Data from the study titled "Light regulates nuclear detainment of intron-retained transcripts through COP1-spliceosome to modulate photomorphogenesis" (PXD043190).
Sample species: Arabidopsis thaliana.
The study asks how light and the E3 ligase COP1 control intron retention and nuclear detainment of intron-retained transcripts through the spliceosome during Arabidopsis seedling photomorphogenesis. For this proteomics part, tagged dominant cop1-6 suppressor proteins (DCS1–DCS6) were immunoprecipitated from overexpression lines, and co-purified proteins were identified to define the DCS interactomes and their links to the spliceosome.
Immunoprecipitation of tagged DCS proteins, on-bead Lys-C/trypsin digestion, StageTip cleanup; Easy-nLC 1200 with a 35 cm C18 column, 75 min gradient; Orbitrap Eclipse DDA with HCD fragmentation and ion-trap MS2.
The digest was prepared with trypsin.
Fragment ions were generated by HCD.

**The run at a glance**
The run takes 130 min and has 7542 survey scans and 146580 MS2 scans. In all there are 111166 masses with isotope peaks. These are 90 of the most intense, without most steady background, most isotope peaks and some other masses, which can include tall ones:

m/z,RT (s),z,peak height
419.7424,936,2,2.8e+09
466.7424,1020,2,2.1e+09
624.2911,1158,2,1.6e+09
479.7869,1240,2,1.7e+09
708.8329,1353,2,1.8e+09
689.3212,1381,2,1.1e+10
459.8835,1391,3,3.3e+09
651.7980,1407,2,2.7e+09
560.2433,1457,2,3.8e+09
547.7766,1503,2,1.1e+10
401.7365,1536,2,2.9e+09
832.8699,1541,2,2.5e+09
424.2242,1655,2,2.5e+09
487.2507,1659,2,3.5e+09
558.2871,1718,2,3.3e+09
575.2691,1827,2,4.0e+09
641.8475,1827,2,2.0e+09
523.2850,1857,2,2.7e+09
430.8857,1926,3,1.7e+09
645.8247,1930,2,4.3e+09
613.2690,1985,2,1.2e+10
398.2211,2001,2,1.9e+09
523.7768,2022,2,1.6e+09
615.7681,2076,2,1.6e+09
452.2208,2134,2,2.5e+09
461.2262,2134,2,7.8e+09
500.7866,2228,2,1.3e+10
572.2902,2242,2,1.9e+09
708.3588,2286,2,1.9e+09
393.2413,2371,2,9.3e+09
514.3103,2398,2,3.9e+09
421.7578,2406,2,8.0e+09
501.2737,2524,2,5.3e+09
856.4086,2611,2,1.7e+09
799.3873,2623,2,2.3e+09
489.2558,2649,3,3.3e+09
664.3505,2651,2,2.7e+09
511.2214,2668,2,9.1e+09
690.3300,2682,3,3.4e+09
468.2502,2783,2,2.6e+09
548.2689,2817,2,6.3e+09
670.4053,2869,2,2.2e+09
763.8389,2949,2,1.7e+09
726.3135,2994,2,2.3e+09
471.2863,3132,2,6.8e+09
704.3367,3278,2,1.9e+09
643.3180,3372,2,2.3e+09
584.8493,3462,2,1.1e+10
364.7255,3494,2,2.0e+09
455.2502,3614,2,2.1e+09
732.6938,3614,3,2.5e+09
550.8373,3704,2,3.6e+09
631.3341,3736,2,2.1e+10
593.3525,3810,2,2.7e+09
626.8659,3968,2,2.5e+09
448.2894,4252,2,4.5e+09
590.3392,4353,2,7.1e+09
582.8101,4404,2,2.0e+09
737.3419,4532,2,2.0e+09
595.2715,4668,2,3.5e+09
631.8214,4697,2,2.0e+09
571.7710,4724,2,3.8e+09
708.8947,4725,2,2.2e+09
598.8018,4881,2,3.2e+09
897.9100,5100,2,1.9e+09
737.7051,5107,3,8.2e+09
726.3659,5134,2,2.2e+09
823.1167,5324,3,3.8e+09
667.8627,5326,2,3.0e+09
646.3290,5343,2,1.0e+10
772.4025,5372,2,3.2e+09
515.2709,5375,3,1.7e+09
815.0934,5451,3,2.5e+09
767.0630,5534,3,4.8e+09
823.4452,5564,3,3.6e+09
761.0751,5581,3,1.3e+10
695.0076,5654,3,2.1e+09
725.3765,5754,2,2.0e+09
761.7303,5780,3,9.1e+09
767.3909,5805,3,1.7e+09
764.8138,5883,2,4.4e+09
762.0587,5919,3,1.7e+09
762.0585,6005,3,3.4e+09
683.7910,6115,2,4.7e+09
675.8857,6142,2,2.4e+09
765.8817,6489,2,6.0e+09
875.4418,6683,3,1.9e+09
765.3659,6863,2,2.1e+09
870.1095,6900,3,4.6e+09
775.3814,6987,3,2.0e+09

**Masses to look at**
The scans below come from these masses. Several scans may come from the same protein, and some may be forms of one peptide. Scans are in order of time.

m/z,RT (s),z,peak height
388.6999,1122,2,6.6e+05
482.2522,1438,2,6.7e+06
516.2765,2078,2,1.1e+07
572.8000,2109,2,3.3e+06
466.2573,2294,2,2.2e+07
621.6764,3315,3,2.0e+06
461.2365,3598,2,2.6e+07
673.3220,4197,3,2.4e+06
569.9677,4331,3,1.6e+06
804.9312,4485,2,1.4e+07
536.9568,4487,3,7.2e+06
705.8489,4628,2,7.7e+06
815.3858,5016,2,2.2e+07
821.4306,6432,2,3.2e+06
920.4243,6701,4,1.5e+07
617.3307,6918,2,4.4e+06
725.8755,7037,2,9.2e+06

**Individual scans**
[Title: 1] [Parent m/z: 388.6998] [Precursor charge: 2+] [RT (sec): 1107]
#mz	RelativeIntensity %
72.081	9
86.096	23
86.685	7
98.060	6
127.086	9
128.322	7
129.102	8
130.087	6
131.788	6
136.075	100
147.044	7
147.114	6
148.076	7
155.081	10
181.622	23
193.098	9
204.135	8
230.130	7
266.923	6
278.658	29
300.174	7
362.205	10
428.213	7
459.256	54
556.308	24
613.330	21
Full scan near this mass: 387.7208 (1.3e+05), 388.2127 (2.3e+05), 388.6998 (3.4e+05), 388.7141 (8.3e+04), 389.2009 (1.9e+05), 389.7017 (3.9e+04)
Peak labels: internal GP-CO = 127.086, y_1-H2O+ = 129.102, y_1-NH3+ = 130.087, imm(Y) = 136.075, y_1+ = 147.114, internal GP = 155.081, a_2+ = 193.098, y_2+ = 204.135, y_5++ = 230.130, y_6++ = 278.658, y_4+ = 362.205, y_5+ = 459.256, y_6+ = 556.308, y_7+ = 613.330
Match: YGPPGTGK [99%]
Protein: 26S proteasome regulatory subunit 7 homolog A (RPT1A, Q9SSB5) (or a close relative)

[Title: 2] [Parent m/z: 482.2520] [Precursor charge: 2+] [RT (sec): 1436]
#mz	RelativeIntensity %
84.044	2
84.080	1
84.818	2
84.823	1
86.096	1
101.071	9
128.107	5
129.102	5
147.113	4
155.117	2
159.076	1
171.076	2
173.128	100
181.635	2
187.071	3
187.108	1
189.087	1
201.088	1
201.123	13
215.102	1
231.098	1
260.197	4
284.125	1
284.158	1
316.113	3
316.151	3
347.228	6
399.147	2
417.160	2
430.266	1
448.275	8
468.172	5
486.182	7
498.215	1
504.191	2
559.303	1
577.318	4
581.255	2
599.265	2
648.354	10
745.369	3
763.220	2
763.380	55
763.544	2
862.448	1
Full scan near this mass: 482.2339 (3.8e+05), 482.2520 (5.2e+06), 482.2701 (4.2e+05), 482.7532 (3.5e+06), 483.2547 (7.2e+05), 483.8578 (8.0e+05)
Peak labels: imm(E-H2O) = 84.044, imm(K-NH3) = 84.080, imm(L/I) = 86.096, y_1-H2O+ = 129.102, y_1+ = 147.113, internal DA-CO = 159.076, internal TS-H2O = 171.076, a_2+ = 173.128, internal DA = 187.071, internal VD-CO = 187.108, internal TS = 189.087, internal AE = 201.088, b_2+ = 201.123, internal VD = 215.102, internal ET = 231.098, y_2+ = 260.197, internal DAE = 316.113, b_3+ = 316.151, y_3+ = 347.228, internal DAET = 417.160, y_4-H2O+ = 430.266, y_4+ = 448.275, b_5-H2O+ = 498.215, y_5-H2O+ = 559.303, y_5+ = 577.318, b_6-H2O+ = 599.265, y_6+ = 648.354, y_7-H2O+ = 745.369, y_7+ = 763.380, y_8+ = 862.448
Match: TVDAETSLK [99%]
Protein: Glyoxylate/succinic semialdehyde reductase 1 (GLYR1, Q9LSV0)

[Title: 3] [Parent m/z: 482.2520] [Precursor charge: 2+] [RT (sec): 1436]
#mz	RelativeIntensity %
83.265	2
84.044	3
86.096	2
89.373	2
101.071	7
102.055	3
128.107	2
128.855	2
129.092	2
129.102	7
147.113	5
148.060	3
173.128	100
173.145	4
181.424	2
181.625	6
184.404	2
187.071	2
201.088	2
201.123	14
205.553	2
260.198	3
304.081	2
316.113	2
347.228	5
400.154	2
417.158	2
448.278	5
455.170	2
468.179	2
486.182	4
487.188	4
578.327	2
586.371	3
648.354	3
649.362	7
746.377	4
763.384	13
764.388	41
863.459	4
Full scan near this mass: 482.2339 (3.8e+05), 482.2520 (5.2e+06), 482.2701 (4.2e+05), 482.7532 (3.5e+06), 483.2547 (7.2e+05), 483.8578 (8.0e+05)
The same precursor as scan 2 and at about the same time. The peaks in common include scan 2's b_2+, y_1+, y_2+, y_3+, y_4+, y_6+ and y_7+.
Peak labels: imm(E-H2O) = 84.044, imm(L/I) = 86.096, imm(E) = 102.055, y_1-H2O+ = 129.102, y_1+ = 147.113, a_2+ = 173.128, internal DA = 187.071, internal AE = 201.088, b_2+ = 201.123, y_2+ = 260.198, internal DAE = 316.113, y_3+ = 347.228, internal DAET = 417.158, y_4+ = 448.278, y_6+ = 648.354, y_7+ = 763.384
Match: TVDAETSLK [99%]
Protein: Glyoxylate/succinic semialdehyde reductase 1 (GLYR1, Q9LSV0)

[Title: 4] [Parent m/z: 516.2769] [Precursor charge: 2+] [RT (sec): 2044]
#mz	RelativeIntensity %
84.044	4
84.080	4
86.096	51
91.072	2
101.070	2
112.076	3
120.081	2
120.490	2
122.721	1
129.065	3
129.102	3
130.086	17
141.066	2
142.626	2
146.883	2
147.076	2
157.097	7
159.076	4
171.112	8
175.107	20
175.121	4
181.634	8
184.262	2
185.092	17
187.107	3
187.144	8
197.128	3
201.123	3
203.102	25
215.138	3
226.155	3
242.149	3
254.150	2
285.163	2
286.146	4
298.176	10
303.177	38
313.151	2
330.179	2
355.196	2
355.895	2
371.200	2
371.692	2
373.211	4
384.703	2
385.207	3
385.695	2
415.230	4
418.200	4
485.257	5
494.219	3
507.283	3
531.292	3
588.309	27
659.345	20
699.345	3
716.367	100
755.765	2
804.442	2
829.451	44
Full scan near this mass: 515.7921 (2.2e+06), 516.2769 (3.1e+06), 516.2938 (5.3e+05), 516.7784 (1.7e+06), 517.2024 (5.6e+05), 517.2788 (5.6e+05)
Peak labels: imm(Q-NH3) = 84.044, imm(L/I) = 86.096, imm(Q) = 101.070, internal GA = 129.065, internal IG = 171.112, a_2+ = 175.107, y_1+ = 175.121, b_2-H2O+ = 185.092, internal TI-CO = 187.144, internal TI-H2O = 197.128, b_2+ = 203.102, internal TI = 215.138, internal IGA = 242.149, b_3-H2O+ = 298.176, y_2+ = 303.177, y_6++ = 330.179, b_4-H2O+ = 355.196, b_4+ = 373.211, y_8++ = 415.230, y_3+ = 418.200, y_4+ = 531.292, y_5+ = 588.309, y_6+ = 659.345, y_7-NH3+ = 699.345, y_7+ = 716.367, y_8+ = 829.451
Match: TTIGAGLDQR [99%]
Protein: V-type proton ATPase subunit a2 (VHA-a2, Q9SJT7)

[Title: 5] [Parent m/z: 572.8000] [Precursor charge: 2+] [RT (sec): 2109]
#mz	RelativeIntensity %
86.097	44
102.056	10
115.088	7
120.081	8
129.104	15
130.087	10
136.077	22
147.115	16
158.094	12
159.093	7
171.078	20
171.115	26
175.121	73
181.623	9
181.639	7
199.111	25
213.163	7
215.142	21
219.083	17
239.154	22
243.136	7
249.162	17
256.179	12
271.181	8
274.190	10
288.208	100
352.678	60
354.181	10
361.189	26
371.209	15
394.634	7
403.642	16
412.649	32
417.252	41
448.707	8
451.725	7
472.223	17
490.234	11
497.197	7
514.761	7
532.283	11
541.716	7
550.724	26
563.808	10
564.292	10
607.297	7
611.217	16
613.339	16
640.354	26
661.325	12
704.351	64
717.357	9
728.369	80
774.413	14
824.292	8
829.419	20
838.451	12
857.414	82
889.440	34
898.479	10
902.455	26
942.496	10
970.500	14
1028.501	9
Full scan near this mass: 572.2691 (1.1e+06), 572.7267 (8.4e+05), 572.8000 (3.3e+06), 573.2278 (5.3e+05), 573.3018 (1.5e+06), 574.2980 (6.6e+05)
Peak labels: imm(L/I) = 86.097, imm(E) = 102.056, y_1-NH3+ = 158.094, y_1+ = 175.121, internal IE-CO = 215.142, b_2-NH3+ = 239.154, internal IE = 243.136, b_2+ = 256.179, y_2-NH3+ = 271.181, y_2+ = 288.208, b_3-NH3+ = 354.181, b_3+ = 371.209, y_3+ = 417.252, y_8-NH3++ = 514.761, y_4+ = 532.283, precursor-H2O++ = 563.808, precursor-NH3++ = 564.292, b_5+ = 613.339, y_5+ = 661.325, b_6+ = 728.369, y_6+ = 774.413, a_7+ = 829.419, b_7+ = 857.414, y_7+ = 889.440, b_8+ = 970.500
Match: VRDIEDEIR [99%]
Protein: 26S proteasome regulatory subunit 7 homolog A (RPT1A, Q9SSB5)

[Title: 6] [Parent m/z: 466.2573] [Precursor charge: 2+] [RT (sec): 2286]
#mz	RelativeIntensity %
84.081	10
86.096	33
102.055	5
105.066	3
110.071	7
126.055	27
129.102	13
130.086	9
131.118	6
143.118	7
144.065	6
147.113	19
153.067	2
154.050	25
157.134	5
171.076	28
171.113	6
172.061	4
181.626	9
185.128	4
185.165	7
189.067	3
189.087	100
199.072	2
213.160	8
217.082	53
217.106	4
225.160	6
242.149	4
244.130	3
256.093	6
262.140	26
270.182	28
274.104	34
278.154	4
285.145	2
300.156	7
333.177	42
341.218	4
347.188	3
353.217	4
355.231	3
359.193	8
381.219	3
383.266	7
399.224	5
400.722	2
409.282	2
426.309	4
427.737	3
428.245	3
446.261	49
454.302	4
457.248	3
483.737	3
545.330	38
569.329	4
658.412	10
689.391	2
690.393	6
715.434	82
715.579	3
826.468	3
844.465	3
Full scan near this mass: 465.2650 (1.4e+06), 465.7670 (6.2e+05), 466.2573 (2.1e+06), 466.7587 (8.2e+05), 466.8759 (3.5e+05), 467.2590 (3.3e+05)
Peak labels: imm(K-NH3) = 84.081, imm(L/I) = 86.096, imm(E) = 102.055, y_1-H2O+ = 129.102, y_1-NH3+ = 130.086, internal GL-CO = 143.118, y_1+ = 147.113, internal LA-CO = 157.134, internal GL = 171.113, internal LA = 185.128, internal LV-CO = 185.165, a_2+ = 189.087, b_2-H2O+ = 199.072, internal LV = 213.160, b_2+ = 217.082, y_2-H2O+ = 244.130, b_3-H2O+ = 256.093, y_2+ = 262.140, internal GLV = 270.182, b_3+ = 274.104, internal EGL = 300.156, y_3+ = 333.177, internal GLVL = 383.266, internal EGLV = 399.224, y_4+ = 446.261, y_5+ = 545.330, y_6+ = 658.412, y_7+ = 715.434, y_8-H2O+ = 826.468
Match: SEGLVLADK [99%]
Protein: Glyoxylate/succinic semialdehyde reductase 1 (GLYR1, Q9LSV0)

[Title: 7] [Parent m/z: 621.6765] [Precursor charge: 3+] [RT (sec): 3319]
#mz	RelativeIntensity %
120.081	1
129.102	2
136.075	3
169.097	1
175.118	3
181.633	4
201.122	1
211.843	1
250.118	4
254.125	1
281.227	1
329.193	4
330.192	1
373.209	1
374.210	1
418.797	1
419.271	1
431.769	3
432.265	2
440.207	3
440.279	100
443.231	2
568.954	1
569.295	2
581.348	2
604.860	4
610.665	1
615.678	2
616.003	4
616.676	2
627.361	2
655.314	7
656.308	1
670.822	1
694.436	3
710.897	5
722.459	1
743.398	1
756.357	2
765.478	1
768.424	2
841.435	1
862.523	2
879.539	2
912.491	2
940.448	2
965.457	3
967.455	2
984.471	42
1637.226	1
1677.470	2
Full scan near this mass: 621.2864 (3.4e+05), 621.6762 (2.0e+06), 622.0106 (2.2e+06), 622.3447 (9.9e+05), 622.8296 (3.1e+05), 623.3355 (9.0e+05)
Peak labels: internal PA = 169.097, y_1+ = 175.118, y_3+ = 329.193, y_8-NH3++ = 431.769, y_8++ = 440.279, b_4+ = 443.231, y_5-NH3+ = 581.348, y_11++ = 604.860, precursor-H2O+++ = 615.678, precursor-NH3+++ = 616.003, b_6+ = 655.314, y_6-NH3+ = 694.436, y_13++ = 710.897, b_7+ = 756.357, y_7-NH3+ = 765.478, y_8-NH3+ = 862.523, y_8+ = 879.539, b_9-NH3+ = 967.455, b_9+ = 984.471
Match: ATNRPDTLDPALLRPGR [90%]
Protein: 26S proteasome regulatory subunit 7 homolog A (RPT1A, Q9SSB5)

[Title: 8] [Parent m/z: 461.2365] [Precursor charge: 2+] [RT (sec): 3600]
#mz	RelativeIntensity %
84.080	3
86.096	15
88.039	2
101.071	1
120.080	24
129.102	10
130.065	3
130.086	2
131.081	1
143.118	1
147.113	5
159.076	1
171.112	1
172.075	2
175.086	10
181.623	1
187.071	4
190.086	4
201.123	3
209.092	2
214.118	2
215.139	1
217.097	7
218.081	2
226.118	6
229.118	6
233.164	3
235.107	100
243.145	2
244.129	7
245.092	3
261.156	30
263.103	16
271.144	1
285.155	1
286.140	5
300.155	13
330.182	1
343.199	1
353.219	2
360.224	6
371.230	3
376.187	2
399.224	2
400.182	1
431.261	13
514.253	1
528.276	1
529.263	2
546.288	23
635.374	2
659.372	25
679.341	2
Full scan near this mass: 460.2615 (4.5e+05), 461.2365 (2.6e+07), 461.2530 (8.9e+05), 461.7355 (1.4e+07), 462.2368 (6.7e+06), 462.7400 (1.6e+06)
Peak labels: imm(K-NH3) = 84.080, imm(L/I) = 86.096, a_1+ = 88.039, imm(F) = 120.080, y_1-H2O+ = 129.102, y_1-NH3+ = 130.086, internal AV-CO = 143.118, y_1+ = 147.113, internal DA-CO = 159.076, internal AV = 171.112, internal DA = 187.071, internal LD-CO = 201.123, internal VN = 214.118, internal LD = 229.118, a_2+ = 235.107, y_2-H2O+ = 243.145, y_2-NH3+ = 244.129, b_2-H2O+ = 245.092, y_2+ = 261.156, b_2+ = 263.103, internal AVN = 285.155, internal DAV = 286.140, internal LDA = 300.155, y_3-NH3+ = 343.199, y_3+ = 360.224, b_3+ = 376.187, internal LDAV = 399.224, internal DAVN = 400.182, y_4+ = 431.261, y_5-H2O+ = 528.276, y_5-NH3+ = 529.263, y_5+ = 546.288, y_6+ = 659.372
Match: DFLDAVNK [99%]
Protein: 26S proteasome regulatory subunit 7 homolog A (RPT1A, Q9SSB5) (or a close relative)

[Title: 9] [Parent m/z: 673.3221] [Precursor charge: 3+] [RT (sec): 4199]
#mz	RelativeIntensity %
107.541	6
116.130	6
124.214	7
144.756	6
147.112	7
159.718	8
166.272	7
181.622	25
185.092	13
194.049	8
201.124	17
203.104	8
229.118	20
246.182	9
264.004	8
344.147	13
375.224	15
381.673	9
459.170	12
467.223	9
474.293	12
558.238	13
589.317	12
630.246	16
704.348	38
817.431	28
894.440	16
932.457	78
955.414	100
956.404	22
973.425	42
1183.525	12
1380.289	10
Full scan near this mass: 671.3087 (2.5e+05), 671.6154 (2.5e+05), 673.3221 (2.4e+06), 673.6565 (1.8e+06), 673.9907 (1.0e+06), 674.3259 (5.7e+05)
Peak labels: y_1+ = 147.112, internal LD-CO = 201.124, a_2+ = 203.104, internal LD = 229.118, y_2+ = 246.182, internal DID = 344.147, y_3+ = 375.224, internal DLDD = 459.170, y_4+ = 474.293, y_5+ = 589.317, y_6+ = 704.348, y_7+ = 817.431, y_15++ = 894.440, y_8+ = 932.457, b_8-H2O+ = 955.414, b_8-NH3+ = 956.404, b_8+ = 973.425, b_10-H2O+ = 1183.525
Match: ETLDRENDIDLDDVEVK [99%]
Protein: V-type proton ATPase subunit a2 (VHA-a2, Q9SJT7)

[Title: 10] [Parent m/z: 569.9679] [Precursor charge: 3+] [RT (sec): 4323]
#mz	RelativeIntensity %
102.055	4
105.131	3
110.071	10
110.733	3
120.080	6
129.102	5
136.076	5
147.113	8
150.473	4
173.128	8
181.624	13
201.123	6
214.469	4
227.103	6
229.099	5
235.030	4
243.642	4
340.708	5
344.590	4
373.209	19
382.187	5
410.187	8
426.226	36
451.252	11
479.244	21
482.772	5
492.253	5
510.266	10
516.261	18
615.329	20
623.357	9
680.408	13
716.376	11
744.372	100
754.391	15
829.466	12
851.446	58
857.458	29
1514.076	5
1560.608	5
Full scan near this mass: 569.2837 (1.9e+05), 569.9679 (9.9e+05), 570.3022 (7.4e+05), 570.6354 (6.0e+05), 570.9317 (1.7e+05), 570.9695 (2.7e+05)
Peak labels: imm(E) = 102.055, imm(H) = 110.071, y_1-H2O+ = 129.102, y_1+ = 147.113, internal PE = 227.103, internal PM = 229.099, y_3+ = 373.209, y_7++ = 426.226, internal PMLH = 479.244, y_8++ = 482.772, y_4-H2O+ = 492.253, y_4+ = 510.266, b_4+ = 516.261, b_5+ = 615.329, y_5+ = 623.357, a_6+ = 716.376, b_6+ = 744.372, y_6+ = 754.391, a_7+ = 829.466, y_7+ = 851.446, b_7+ = 857.458
Match: MREVVELPMLHPEK [99%]
Protein: 26S proteasome regulatory subunit 7 homolog A (RPT1A, Q9SSB5)

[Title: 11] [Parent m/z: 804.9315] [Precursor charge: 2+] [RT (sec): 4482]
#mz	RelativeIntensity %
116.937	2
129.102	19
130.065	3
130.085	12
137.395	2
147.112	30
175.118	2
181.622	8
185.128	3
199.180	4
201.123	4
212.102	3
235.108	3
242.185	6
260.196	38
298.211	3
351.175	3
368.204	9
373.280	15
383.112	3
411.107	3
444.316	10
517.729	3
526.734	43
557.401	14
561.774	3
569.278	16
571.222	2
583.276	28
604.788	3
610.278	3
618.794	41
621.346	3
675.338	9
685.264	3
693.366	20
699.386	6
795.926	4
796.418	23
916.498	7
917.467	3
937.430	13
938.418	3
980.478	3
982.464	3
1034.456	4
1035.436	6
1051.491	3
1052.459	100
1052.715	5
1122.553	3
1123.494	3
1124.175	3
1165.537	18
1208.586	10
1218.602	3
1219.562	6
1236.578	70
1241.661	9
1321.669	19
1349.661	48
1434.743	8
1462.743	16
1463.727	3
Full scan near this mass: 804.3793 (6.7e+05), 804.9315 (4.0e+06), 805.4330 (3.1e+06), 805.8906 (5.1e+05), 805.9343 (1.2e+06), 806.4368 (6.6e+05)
Peak labels: y_1-H2O+ = 129.102, y_1-NH3+ = 130.085, y_1+ = 147.112, internal IA = 185.128, b_2+ = 212.102, y_2-H2O+ = 242.185, y_2+ = 260.196, internal IAL = 298.211, b_3-NH3+ = 351.175, b_3+ = 368.204, y_3+ = 373.280, y_4+ = 444.316, b_9-H2O++ = 517.729, b_9++ = 526.734, y_5+ = 557.401, b_10++ = 583.276, b_11-NH3++ = 610.278, b_11++ = 618.794, b_12++ = 675.338, internal PLDEDD = 685.264, b_6+ = 693.366, y_12++ = 699.386, precursor-H2O++ = 795.926, precursor-NH3++ = 796.418, y_8+ = 916.498, b_8+ = 937.430, b_9-H2O+ = 1034.456, b_9-NH3+ = 1035.436, b_9+ = 1052.459, b_10+ = 1165.537, a_11+ = 1208.586, b_11-NH3+ = 1219.562, b_11+ = 1236.578, y_11+ = 1241.661, a_12+ = 1321.669, b_12+ = 1349.661, b_13+ = 1462.743
Match: NPRPLDEDDIALLK [99%]
Protein: 26S proteasome regulatory subunit 7 homolog A (RPT1A, Q9SSB5)

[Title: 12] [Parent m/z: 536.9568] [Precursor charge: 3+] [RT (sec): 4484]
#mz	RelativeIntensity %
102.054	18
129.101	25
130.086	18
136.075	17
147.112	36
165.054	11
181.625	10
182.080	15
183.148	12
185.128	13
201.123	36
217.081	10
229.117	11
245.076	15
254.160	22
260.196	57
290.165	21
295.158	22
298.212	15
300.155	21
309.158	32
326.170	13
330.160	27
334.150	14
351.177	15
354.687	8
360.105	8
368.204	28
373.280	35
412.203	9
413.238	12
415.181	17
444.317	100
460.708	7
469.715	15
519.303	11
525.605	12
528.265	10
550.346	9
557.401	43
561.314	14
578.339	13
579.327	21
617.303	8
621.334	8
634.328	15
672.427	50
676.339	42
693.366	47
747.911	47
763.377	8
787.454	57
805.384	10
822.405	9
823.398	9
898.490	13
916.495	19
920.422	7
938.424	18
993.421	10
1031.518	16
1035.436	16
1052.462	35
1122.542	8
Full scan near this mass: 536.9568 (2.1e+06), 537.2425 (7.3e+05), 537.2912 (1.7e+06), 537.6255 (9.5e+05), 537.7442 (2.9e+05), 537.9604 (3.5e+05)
Same neutral mass as scan 11, in a different charge state and at about the same time. Shared peaks include scan 11's b_6+, b_9+, y_1+, y_2+, y_3+, y_4+, y_5+ and y_8+.
Peak labels: imm(E) = 102.054, y_1-H2O+ = 129.101, y_1-NH3+ = 130.086, y_1+ = 147.112, internal IA = 185.128, internal LD-CO = 201.123, internal DE-CO = 217.081, internal LD = 229.117, internal DE = 245.076, internal PR = 254.160, y_2+ = 260.196, internal IAL = 298.212, internal DIA = 300.155, internal PLD = 326.170, b_3-NH3+ = 351.177, internal DED = 360.105, b_3+ = 368.204, y_3+ = 373.280, internal DIAL = 413.238, internal DDIA = 415.181, y_4+ = 444.317, b_8-NH3++ = 460.708, a_5+ = 550.346, y_5+ = 557.401, b_5-NH3+ = 561.314, b_5+ = 578.339, internal PRPLD = 579.327, y_11++ = 621.334, y_6+ = 672.427, b_6-NH3+ = 676.339, b_6+ = 693.366, y_13++ = 747.911, y_7+ = 787.454, b_7-NH3+ = 805.384, b_7+ = 822.405, y_8-H2O+ = 898.490, y_8+ = 916.495, y_9+ = 1031.518, b_9-NH3+ = 1035.436, b_9+ = 1052.462
Match: NPRPLDEDDIALLK [99%]
Protein: 26S proteasome regulatory subunit 7 homolog A (RPT1A, Q9SSB5)

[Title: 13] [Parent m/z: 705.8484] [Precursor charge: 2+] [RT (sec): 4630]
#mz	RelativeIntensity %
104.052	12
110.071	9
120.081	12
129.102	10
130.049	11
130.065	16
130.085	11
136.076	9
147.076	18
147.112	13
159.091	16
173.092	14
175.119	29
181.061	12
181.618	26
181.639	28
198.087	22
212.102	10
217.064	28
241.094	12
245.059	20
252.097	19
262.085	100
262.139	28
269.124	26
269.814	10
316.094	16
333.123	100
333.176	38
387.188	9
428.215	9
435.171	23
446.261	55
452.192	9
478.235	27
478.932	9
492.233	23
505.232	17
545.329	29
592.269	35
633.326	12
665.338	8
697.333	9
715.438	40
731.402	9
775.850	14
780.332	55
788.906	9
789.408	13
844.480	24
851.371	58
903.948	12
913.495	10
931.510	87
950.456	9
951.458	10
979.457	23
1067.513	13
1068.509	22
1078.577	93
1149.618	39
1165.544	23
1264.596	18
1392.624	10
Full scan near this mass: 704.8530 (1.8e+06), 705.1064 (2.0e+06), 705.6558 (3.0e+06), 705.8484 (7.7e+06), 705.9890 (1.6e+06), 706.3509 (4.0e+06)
Relative to scan 6, this peptide measures about 479.18 Da heavier. Recurring here: scan 6's y_1+, y_2+, y_3+, y_4+, y_5+ and y_7+.
Peak labels: imm(M) = 104.052, imm(F) = 120.081, y_1-H2O+ = 129.102, y_1-NH3+ = 130.085, y_1+ = 147.112, b_2-CH4SO+ = 198.087, b_2-NH3+ = 245.059, b_2+ = 262.085, y_2+ = 262.139, b_3-CH4SO+ = 269.124, b_3-NH3+ = 316.094, b_3+ = 333.123, y_3+ = 333.176, internal SEGL = 387.188, y_4+ = 446.261, y_5+ = 545.329, precursor-NH3++ = 697.333, y_7+ = 715.438, y_8+ = 844.480, y_9-H2O+ = 913.495, y_9+ = 931.510, y_10+ = 1078.577, y_11+ = 1149.618, b_12+ = 1264.596
Match: M(+15.99)NAFSEGLVLADK [99%]
Protein: Glyoxylate/succinic semialdehyde reductase 1 (GLYR1, Q9LSV0)

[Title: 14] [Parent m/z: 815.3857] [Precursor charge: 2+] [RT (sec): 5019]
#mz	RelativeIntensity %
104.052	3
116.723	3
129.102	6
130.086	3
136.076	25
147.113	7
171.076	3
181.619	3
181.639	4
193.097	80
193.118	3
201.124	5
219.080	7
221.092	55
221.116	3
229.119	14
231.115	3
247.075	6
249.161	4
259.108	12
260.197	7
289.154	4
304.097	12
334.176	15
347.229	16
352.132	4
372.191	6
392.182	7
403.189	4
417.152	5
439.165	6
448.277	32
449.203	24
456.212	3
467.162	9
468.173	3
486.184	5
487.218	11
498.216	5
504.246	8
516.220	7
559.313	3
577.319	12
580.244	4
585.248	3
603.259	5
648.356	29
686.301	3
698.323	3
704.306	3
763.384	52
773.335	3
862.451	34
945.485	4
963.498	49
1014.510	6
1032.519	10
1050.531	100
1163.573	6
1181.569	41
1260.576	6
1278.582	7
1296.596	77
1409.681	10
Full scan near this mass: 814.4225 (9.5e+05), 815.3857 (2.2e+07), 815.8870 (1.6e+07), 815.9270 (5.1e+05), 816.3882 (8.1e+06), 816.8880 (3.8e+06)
Relative to scan 2, the neutral mass is about 666.27 Da heavier. Shared peaks include that scan's y_1+, y_2+, y_3+, y_4+, y_5+, y_6+, y_7+ and y_8+.
Peak labels: imm(M) = 104.052, y_1-H2O+ = 129.102, y_1-NH3+ = 130.086, imm(Y) = 136.076, y_1+ = 147.113, a_2+ = 193.097, internal TV = 201.124, internal MS = 219.080, b_2+ = 221.092, internal ID = 229.119, internal DM = 247.075, y_2+ = 260.197, b_3+ = 334.176, y_3+ = 347.229, internal YID = 392.182, y_4+ = 448.277, b_4+ = 449.203, y_5-H2O+ = 559.313, y_5+ = 577.319, b_5+ = 580.244, y_6+ = 648.356, y_7+ = 763.384, y_8+ = 862.451, y_9-H2O+ = 945.485, y_9+ = 963.498, y_10-H2O+ = 1032.519, y_10+ = 1050.531, y_11+ = 1181.569, y_12-H2O+ = 1278.582, y_12+ = 1296.596, y_13+ = 1409.681
Match: GYIDMSTVDAETSLK [99%]
Protein: Glyoxylate/succinic semialdehyde reductase 1 (GLYR1, Q9LSV0)

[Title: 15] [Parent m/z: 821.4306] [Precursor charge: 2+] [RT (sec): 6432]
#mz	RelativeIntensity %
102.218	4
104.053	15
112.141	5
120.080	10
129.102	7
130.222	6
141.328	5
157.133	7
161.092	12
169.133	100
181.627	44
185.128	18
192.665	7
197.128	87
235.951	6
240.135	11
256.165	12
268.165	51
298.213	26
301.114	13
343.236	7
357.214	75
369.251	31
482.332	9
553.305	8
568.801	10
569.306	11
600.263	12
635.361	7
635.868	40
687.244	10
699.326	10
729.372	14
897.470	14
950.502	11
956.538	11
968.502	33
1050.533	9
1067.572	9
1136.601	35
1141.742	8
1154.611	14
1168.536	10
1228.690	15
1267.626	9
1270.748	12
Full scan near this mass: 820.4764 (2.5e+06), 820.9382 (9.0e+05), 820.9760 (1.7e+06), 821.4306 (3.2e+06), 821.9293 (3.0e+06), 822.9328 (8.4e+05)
Peak labels: imm(M) = 104.053, a_2+ = 157.133, y_2+ = 161.092, b_2+ = 185.128, internal ALA = 256.165, internal PVA = 268.165, b_3+ = 298.213, y_4+ = 357.214, b_4+ = 369.251, b_5+ = 482.332, b_9+ = 897.470, b_10-H2O+ = 950.502, b_10+ = 968.502, b_11-NH3+ = 1050.533, b_11+ = 1067.572, b_12-H2O+ = 1136.601, b_12+ = 1154.611, b_13-H2O+ = 1267.626
Match: LALALGDENAVSMPVAA [99%]
Protein: Glyoxylate/succinic semialdehyde reductase 1 (GLYR1, Q9LSV0)

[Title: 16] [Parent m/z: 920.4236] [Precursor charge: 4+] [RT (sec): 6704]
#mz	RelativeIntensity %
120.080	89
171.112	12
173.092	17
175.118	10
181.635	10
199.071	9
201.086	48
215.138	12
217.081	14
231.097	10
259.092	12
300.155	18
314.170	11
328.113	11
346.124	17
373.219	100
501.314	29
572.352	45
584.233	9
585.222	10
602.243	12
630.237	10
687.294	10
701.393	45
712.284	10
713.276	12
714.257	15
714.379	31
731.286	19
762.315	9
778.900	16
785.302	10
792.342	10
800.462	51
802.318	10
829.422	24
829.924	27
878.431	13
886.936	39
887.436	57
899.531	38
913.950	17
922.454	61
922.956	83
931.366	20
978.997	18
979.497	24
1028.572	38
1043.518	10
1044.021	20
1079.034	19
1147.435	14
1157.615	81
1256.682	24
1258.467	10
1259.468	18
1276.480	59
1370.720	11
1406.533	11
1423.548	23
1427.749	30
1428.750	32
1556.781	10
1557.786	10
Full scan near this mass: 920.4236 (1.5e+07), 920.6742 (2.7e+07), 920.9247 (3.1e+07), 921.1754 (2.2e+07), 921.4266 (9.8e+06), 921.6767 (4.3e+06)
Peak labels: imm(F) = 120.080, internal VA = 171.112, a_2+ = 173.092, y_1+ = 175.118, internal ES-H2O = 199.071, b_2+ = 201.086, internal ES = 217.081, internal TE = 231.097, internal EE = 259.092, internal VAE = 300.155, internal AEI = 314.170, internal ESE-H2O = 328.113, internal ESE = 346.124, y_3+ = 373.219, y_4+ = 501.314, y_5+ = 572.352, b_6-H2O+ = 584.233, b_6+ = 602.243, y_6+ = 701.393, b_7-H2O+ = 713.276, b_7-NH3+ = 714.257, y_13++ = 714.379, b_7+ = 731.286, y_14++ = 778.900, y_7+ = 800.462, b_8+ = 802.318, y_15++ = 829.422, y_15++ 13C = 829.924, y_16-NH3++ = 878.431, y_16++ = 886.936, y_16++ 13C = 887.436, y_8+ = 899.531, y_17++ = 922.454, y_17++ 13C = 922.956, b_9+ = 931.366, y_18++ = 978.997, y_18++ 13C = 979.497, y_9+ = 1028.572, y_19++ = 1043.518, y_19++ 13C = 1044.021, y_20++ = 1079.034, b_11+ = 1147.435, y_10+ = 1157.615, y_11+ = 1256.682, b_12-H2O+ = 1258.467, b_12+ = 1276.480, y_12+ = 1370.720, b_13-NH3+ = 1406.533, b_13+ = 1423.548, y_13+ = 1427.749, y_13+ 13C = 1428.750, y_14+ = 1556.781, y_14+ 13C = 1557.786
Match: AEEGNTEAESEEFVAEIADTEGNVEEVVEAKPTR [99%]
Protein: Large ribosomal subunit protein bL19cz (At4g17560, Q8W463)

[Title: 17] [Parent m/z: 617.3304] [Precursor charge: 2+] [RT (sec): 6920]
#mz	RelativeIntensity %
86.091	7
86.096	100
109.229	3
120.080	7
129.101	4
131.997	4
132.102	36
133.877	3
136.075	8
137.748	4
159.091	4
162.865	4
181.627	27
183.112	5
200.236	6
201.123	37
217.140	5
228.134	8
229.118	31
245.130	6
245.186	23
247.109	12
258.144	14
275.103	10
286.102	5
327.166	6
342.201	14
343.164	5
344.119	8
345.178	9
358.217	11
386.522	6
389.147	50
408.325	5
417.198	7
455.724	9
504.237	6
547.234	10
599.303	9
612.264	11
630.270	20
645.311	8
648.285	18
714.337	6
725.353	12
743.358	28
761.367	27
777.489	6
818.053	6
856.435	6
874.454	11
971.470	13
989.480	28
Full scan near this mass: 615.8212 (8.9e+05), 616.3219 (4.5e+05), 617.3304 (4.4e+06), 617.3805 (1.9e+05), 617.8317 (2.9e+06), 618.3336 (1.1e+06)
Peak labels: imm(L/I) = 86.096, y_1+ = 132.102, internal LS-H2O = 183.112, internal LS = 201.123, internal LD = 229.118, y_2+ = 245.186, b_3+ = 258.144, b_4-H2O+ = 327.166, y_3-H2O+ = 342.201, b_4+ = 345.178, internal SDTL = 417.198, b_6+ = 547.234, b_7-H2O+ = 630.270, b_7+ = 648.285, b_8-H2O+ = 743.358, b_8+ = 761.367, b_9-H2O+ = 856.435, b_9+ = 874.454, b_10-H2O+ = 971.470, b_10+ = 989.480
Match: SGLSSDTLLDIL [99%]
Protein: Glyoxylate/succinic semialdehyde reductase 1 (GLYR1, Q9LSV0)

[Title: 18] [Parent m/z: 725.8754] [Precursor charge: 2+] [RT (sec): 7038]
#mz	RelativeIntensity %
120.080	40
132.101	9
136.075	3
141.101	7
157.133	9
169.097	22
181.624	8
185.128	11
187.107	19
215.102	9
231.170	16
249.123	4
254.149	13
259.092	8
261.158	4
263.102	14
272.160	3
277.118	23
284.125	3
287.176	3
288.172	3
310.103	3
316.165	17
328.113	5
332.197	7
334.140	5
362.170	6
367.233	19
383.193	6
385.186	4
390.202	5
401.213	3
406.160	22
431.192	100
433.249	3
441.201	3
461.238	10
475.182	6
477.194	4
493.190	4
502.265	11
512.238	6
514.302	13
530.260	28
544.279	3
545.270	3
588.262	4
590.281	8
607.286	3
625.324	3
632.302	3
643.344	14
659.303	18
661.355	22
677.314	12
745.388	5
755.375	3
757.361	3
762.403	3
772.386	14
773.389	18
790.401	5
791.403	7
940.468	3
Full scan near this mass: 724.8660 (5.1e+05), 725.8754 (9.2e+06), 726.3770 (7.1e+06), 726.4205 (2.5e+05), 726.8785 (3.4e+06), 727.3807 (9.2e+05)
Peak labels: imm(F) = 120.080, y_1+ = 132.101, a_2+ = 157.133, b_2+ = 185.128, y_2+ = 231.170, internal PAF = 316.165, b_3+ = 332.197, internal AFD = 334.140, internal FDV = 362.170, internal LFE = 390.202, internal FEE = 406.160, internal PAFD = 431.192, b_4+ = 461.238, internal FEES = 493.190, internal PAFDV = 530.260, b_5+ = 590.281, y_6-H2O+ = 643.344, b_6-H2O+ = 659.303, y_6+ = 661.355, b_6+ = 677.314, a_7+ = 762.403, b_7-H2O+ = 772.386, b_7+ = 790.401, b_9-H2O+ = 940.468
Match: ALFEESIPAFDVL [99%]
Protein: Glyoxylate/succinic semialdehyde reductase 1 (GLYR1, Q9LSV0)

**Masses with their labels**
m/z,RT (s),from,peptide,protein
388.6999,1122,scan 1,YGPPGTGK,RPT1A (or a close relative)
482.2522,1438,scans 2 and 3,TVDAETSLK,GLYR1
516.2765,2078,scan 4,TTIGAGLDQR,VHA-a2
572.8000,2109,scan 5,VRDIEDEIR,RPT1A
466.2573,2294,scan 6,SEGLVLADK,GLYR1
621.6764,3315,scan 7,ATNRPDTLDPALLRPGR,RPT1A
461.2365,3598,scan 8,DFLDAVNK,RPT1A (or a close relative)
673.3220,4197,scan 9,ETLDRENDIDLDDVEVK,VHA-a2
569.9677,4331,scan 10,MREVVELPMLHPEK,RPT1A
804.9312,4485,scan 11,NPRPLDEDDIALLK,RPT1A
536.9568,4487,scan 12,NPRPLDEDDIALLK,RPT1A
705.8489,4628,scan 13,M(+15.99)NAFSEGLVLADK,GLYR1
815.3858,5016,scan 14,GYIDMSTVDAETSLK,GLYR1
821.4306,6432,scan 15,LALALGDENAVSMPVAA,GLYR1
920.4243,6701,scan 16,AEEGNTEAESEEFVAEIADTEGNVEEVVEAKPTR,At4g17560
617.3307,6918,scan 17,SGLSSDTLLDIL,GLYR1
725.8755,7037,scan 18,ALFEESIPAFDVL,GLYR1

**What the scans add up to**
- Scans 1, 5, 7, 8, 10, 11 and 12: 6 peptides of 26S proteasome regulatory subunit 7 homolog A (RPT1A, Q9SSB5). These scans cover residues 2-10, 14-27, 180-193, 208-215, 313-329 and 401-408 of its 426 residues. 2 of the peptides could also come from a close relative.
- Scans 2, 3, 6, 13, 14, 15, 17 and 18: 7 peptides of Glyoxylate/succinic semialdehyde reductase 1 (GLYR1, Q9LSV0). These scans cover residues 89-103, 141-153, 181-205 and 242-258 of its 289 residues.
- Scans 4 and 9: 2 peptides of V-type proton ATPase subunit a2 (VHA-a2, Q9SJT7). These scans cover residues 94-110 and 294-303 of its 821 residues.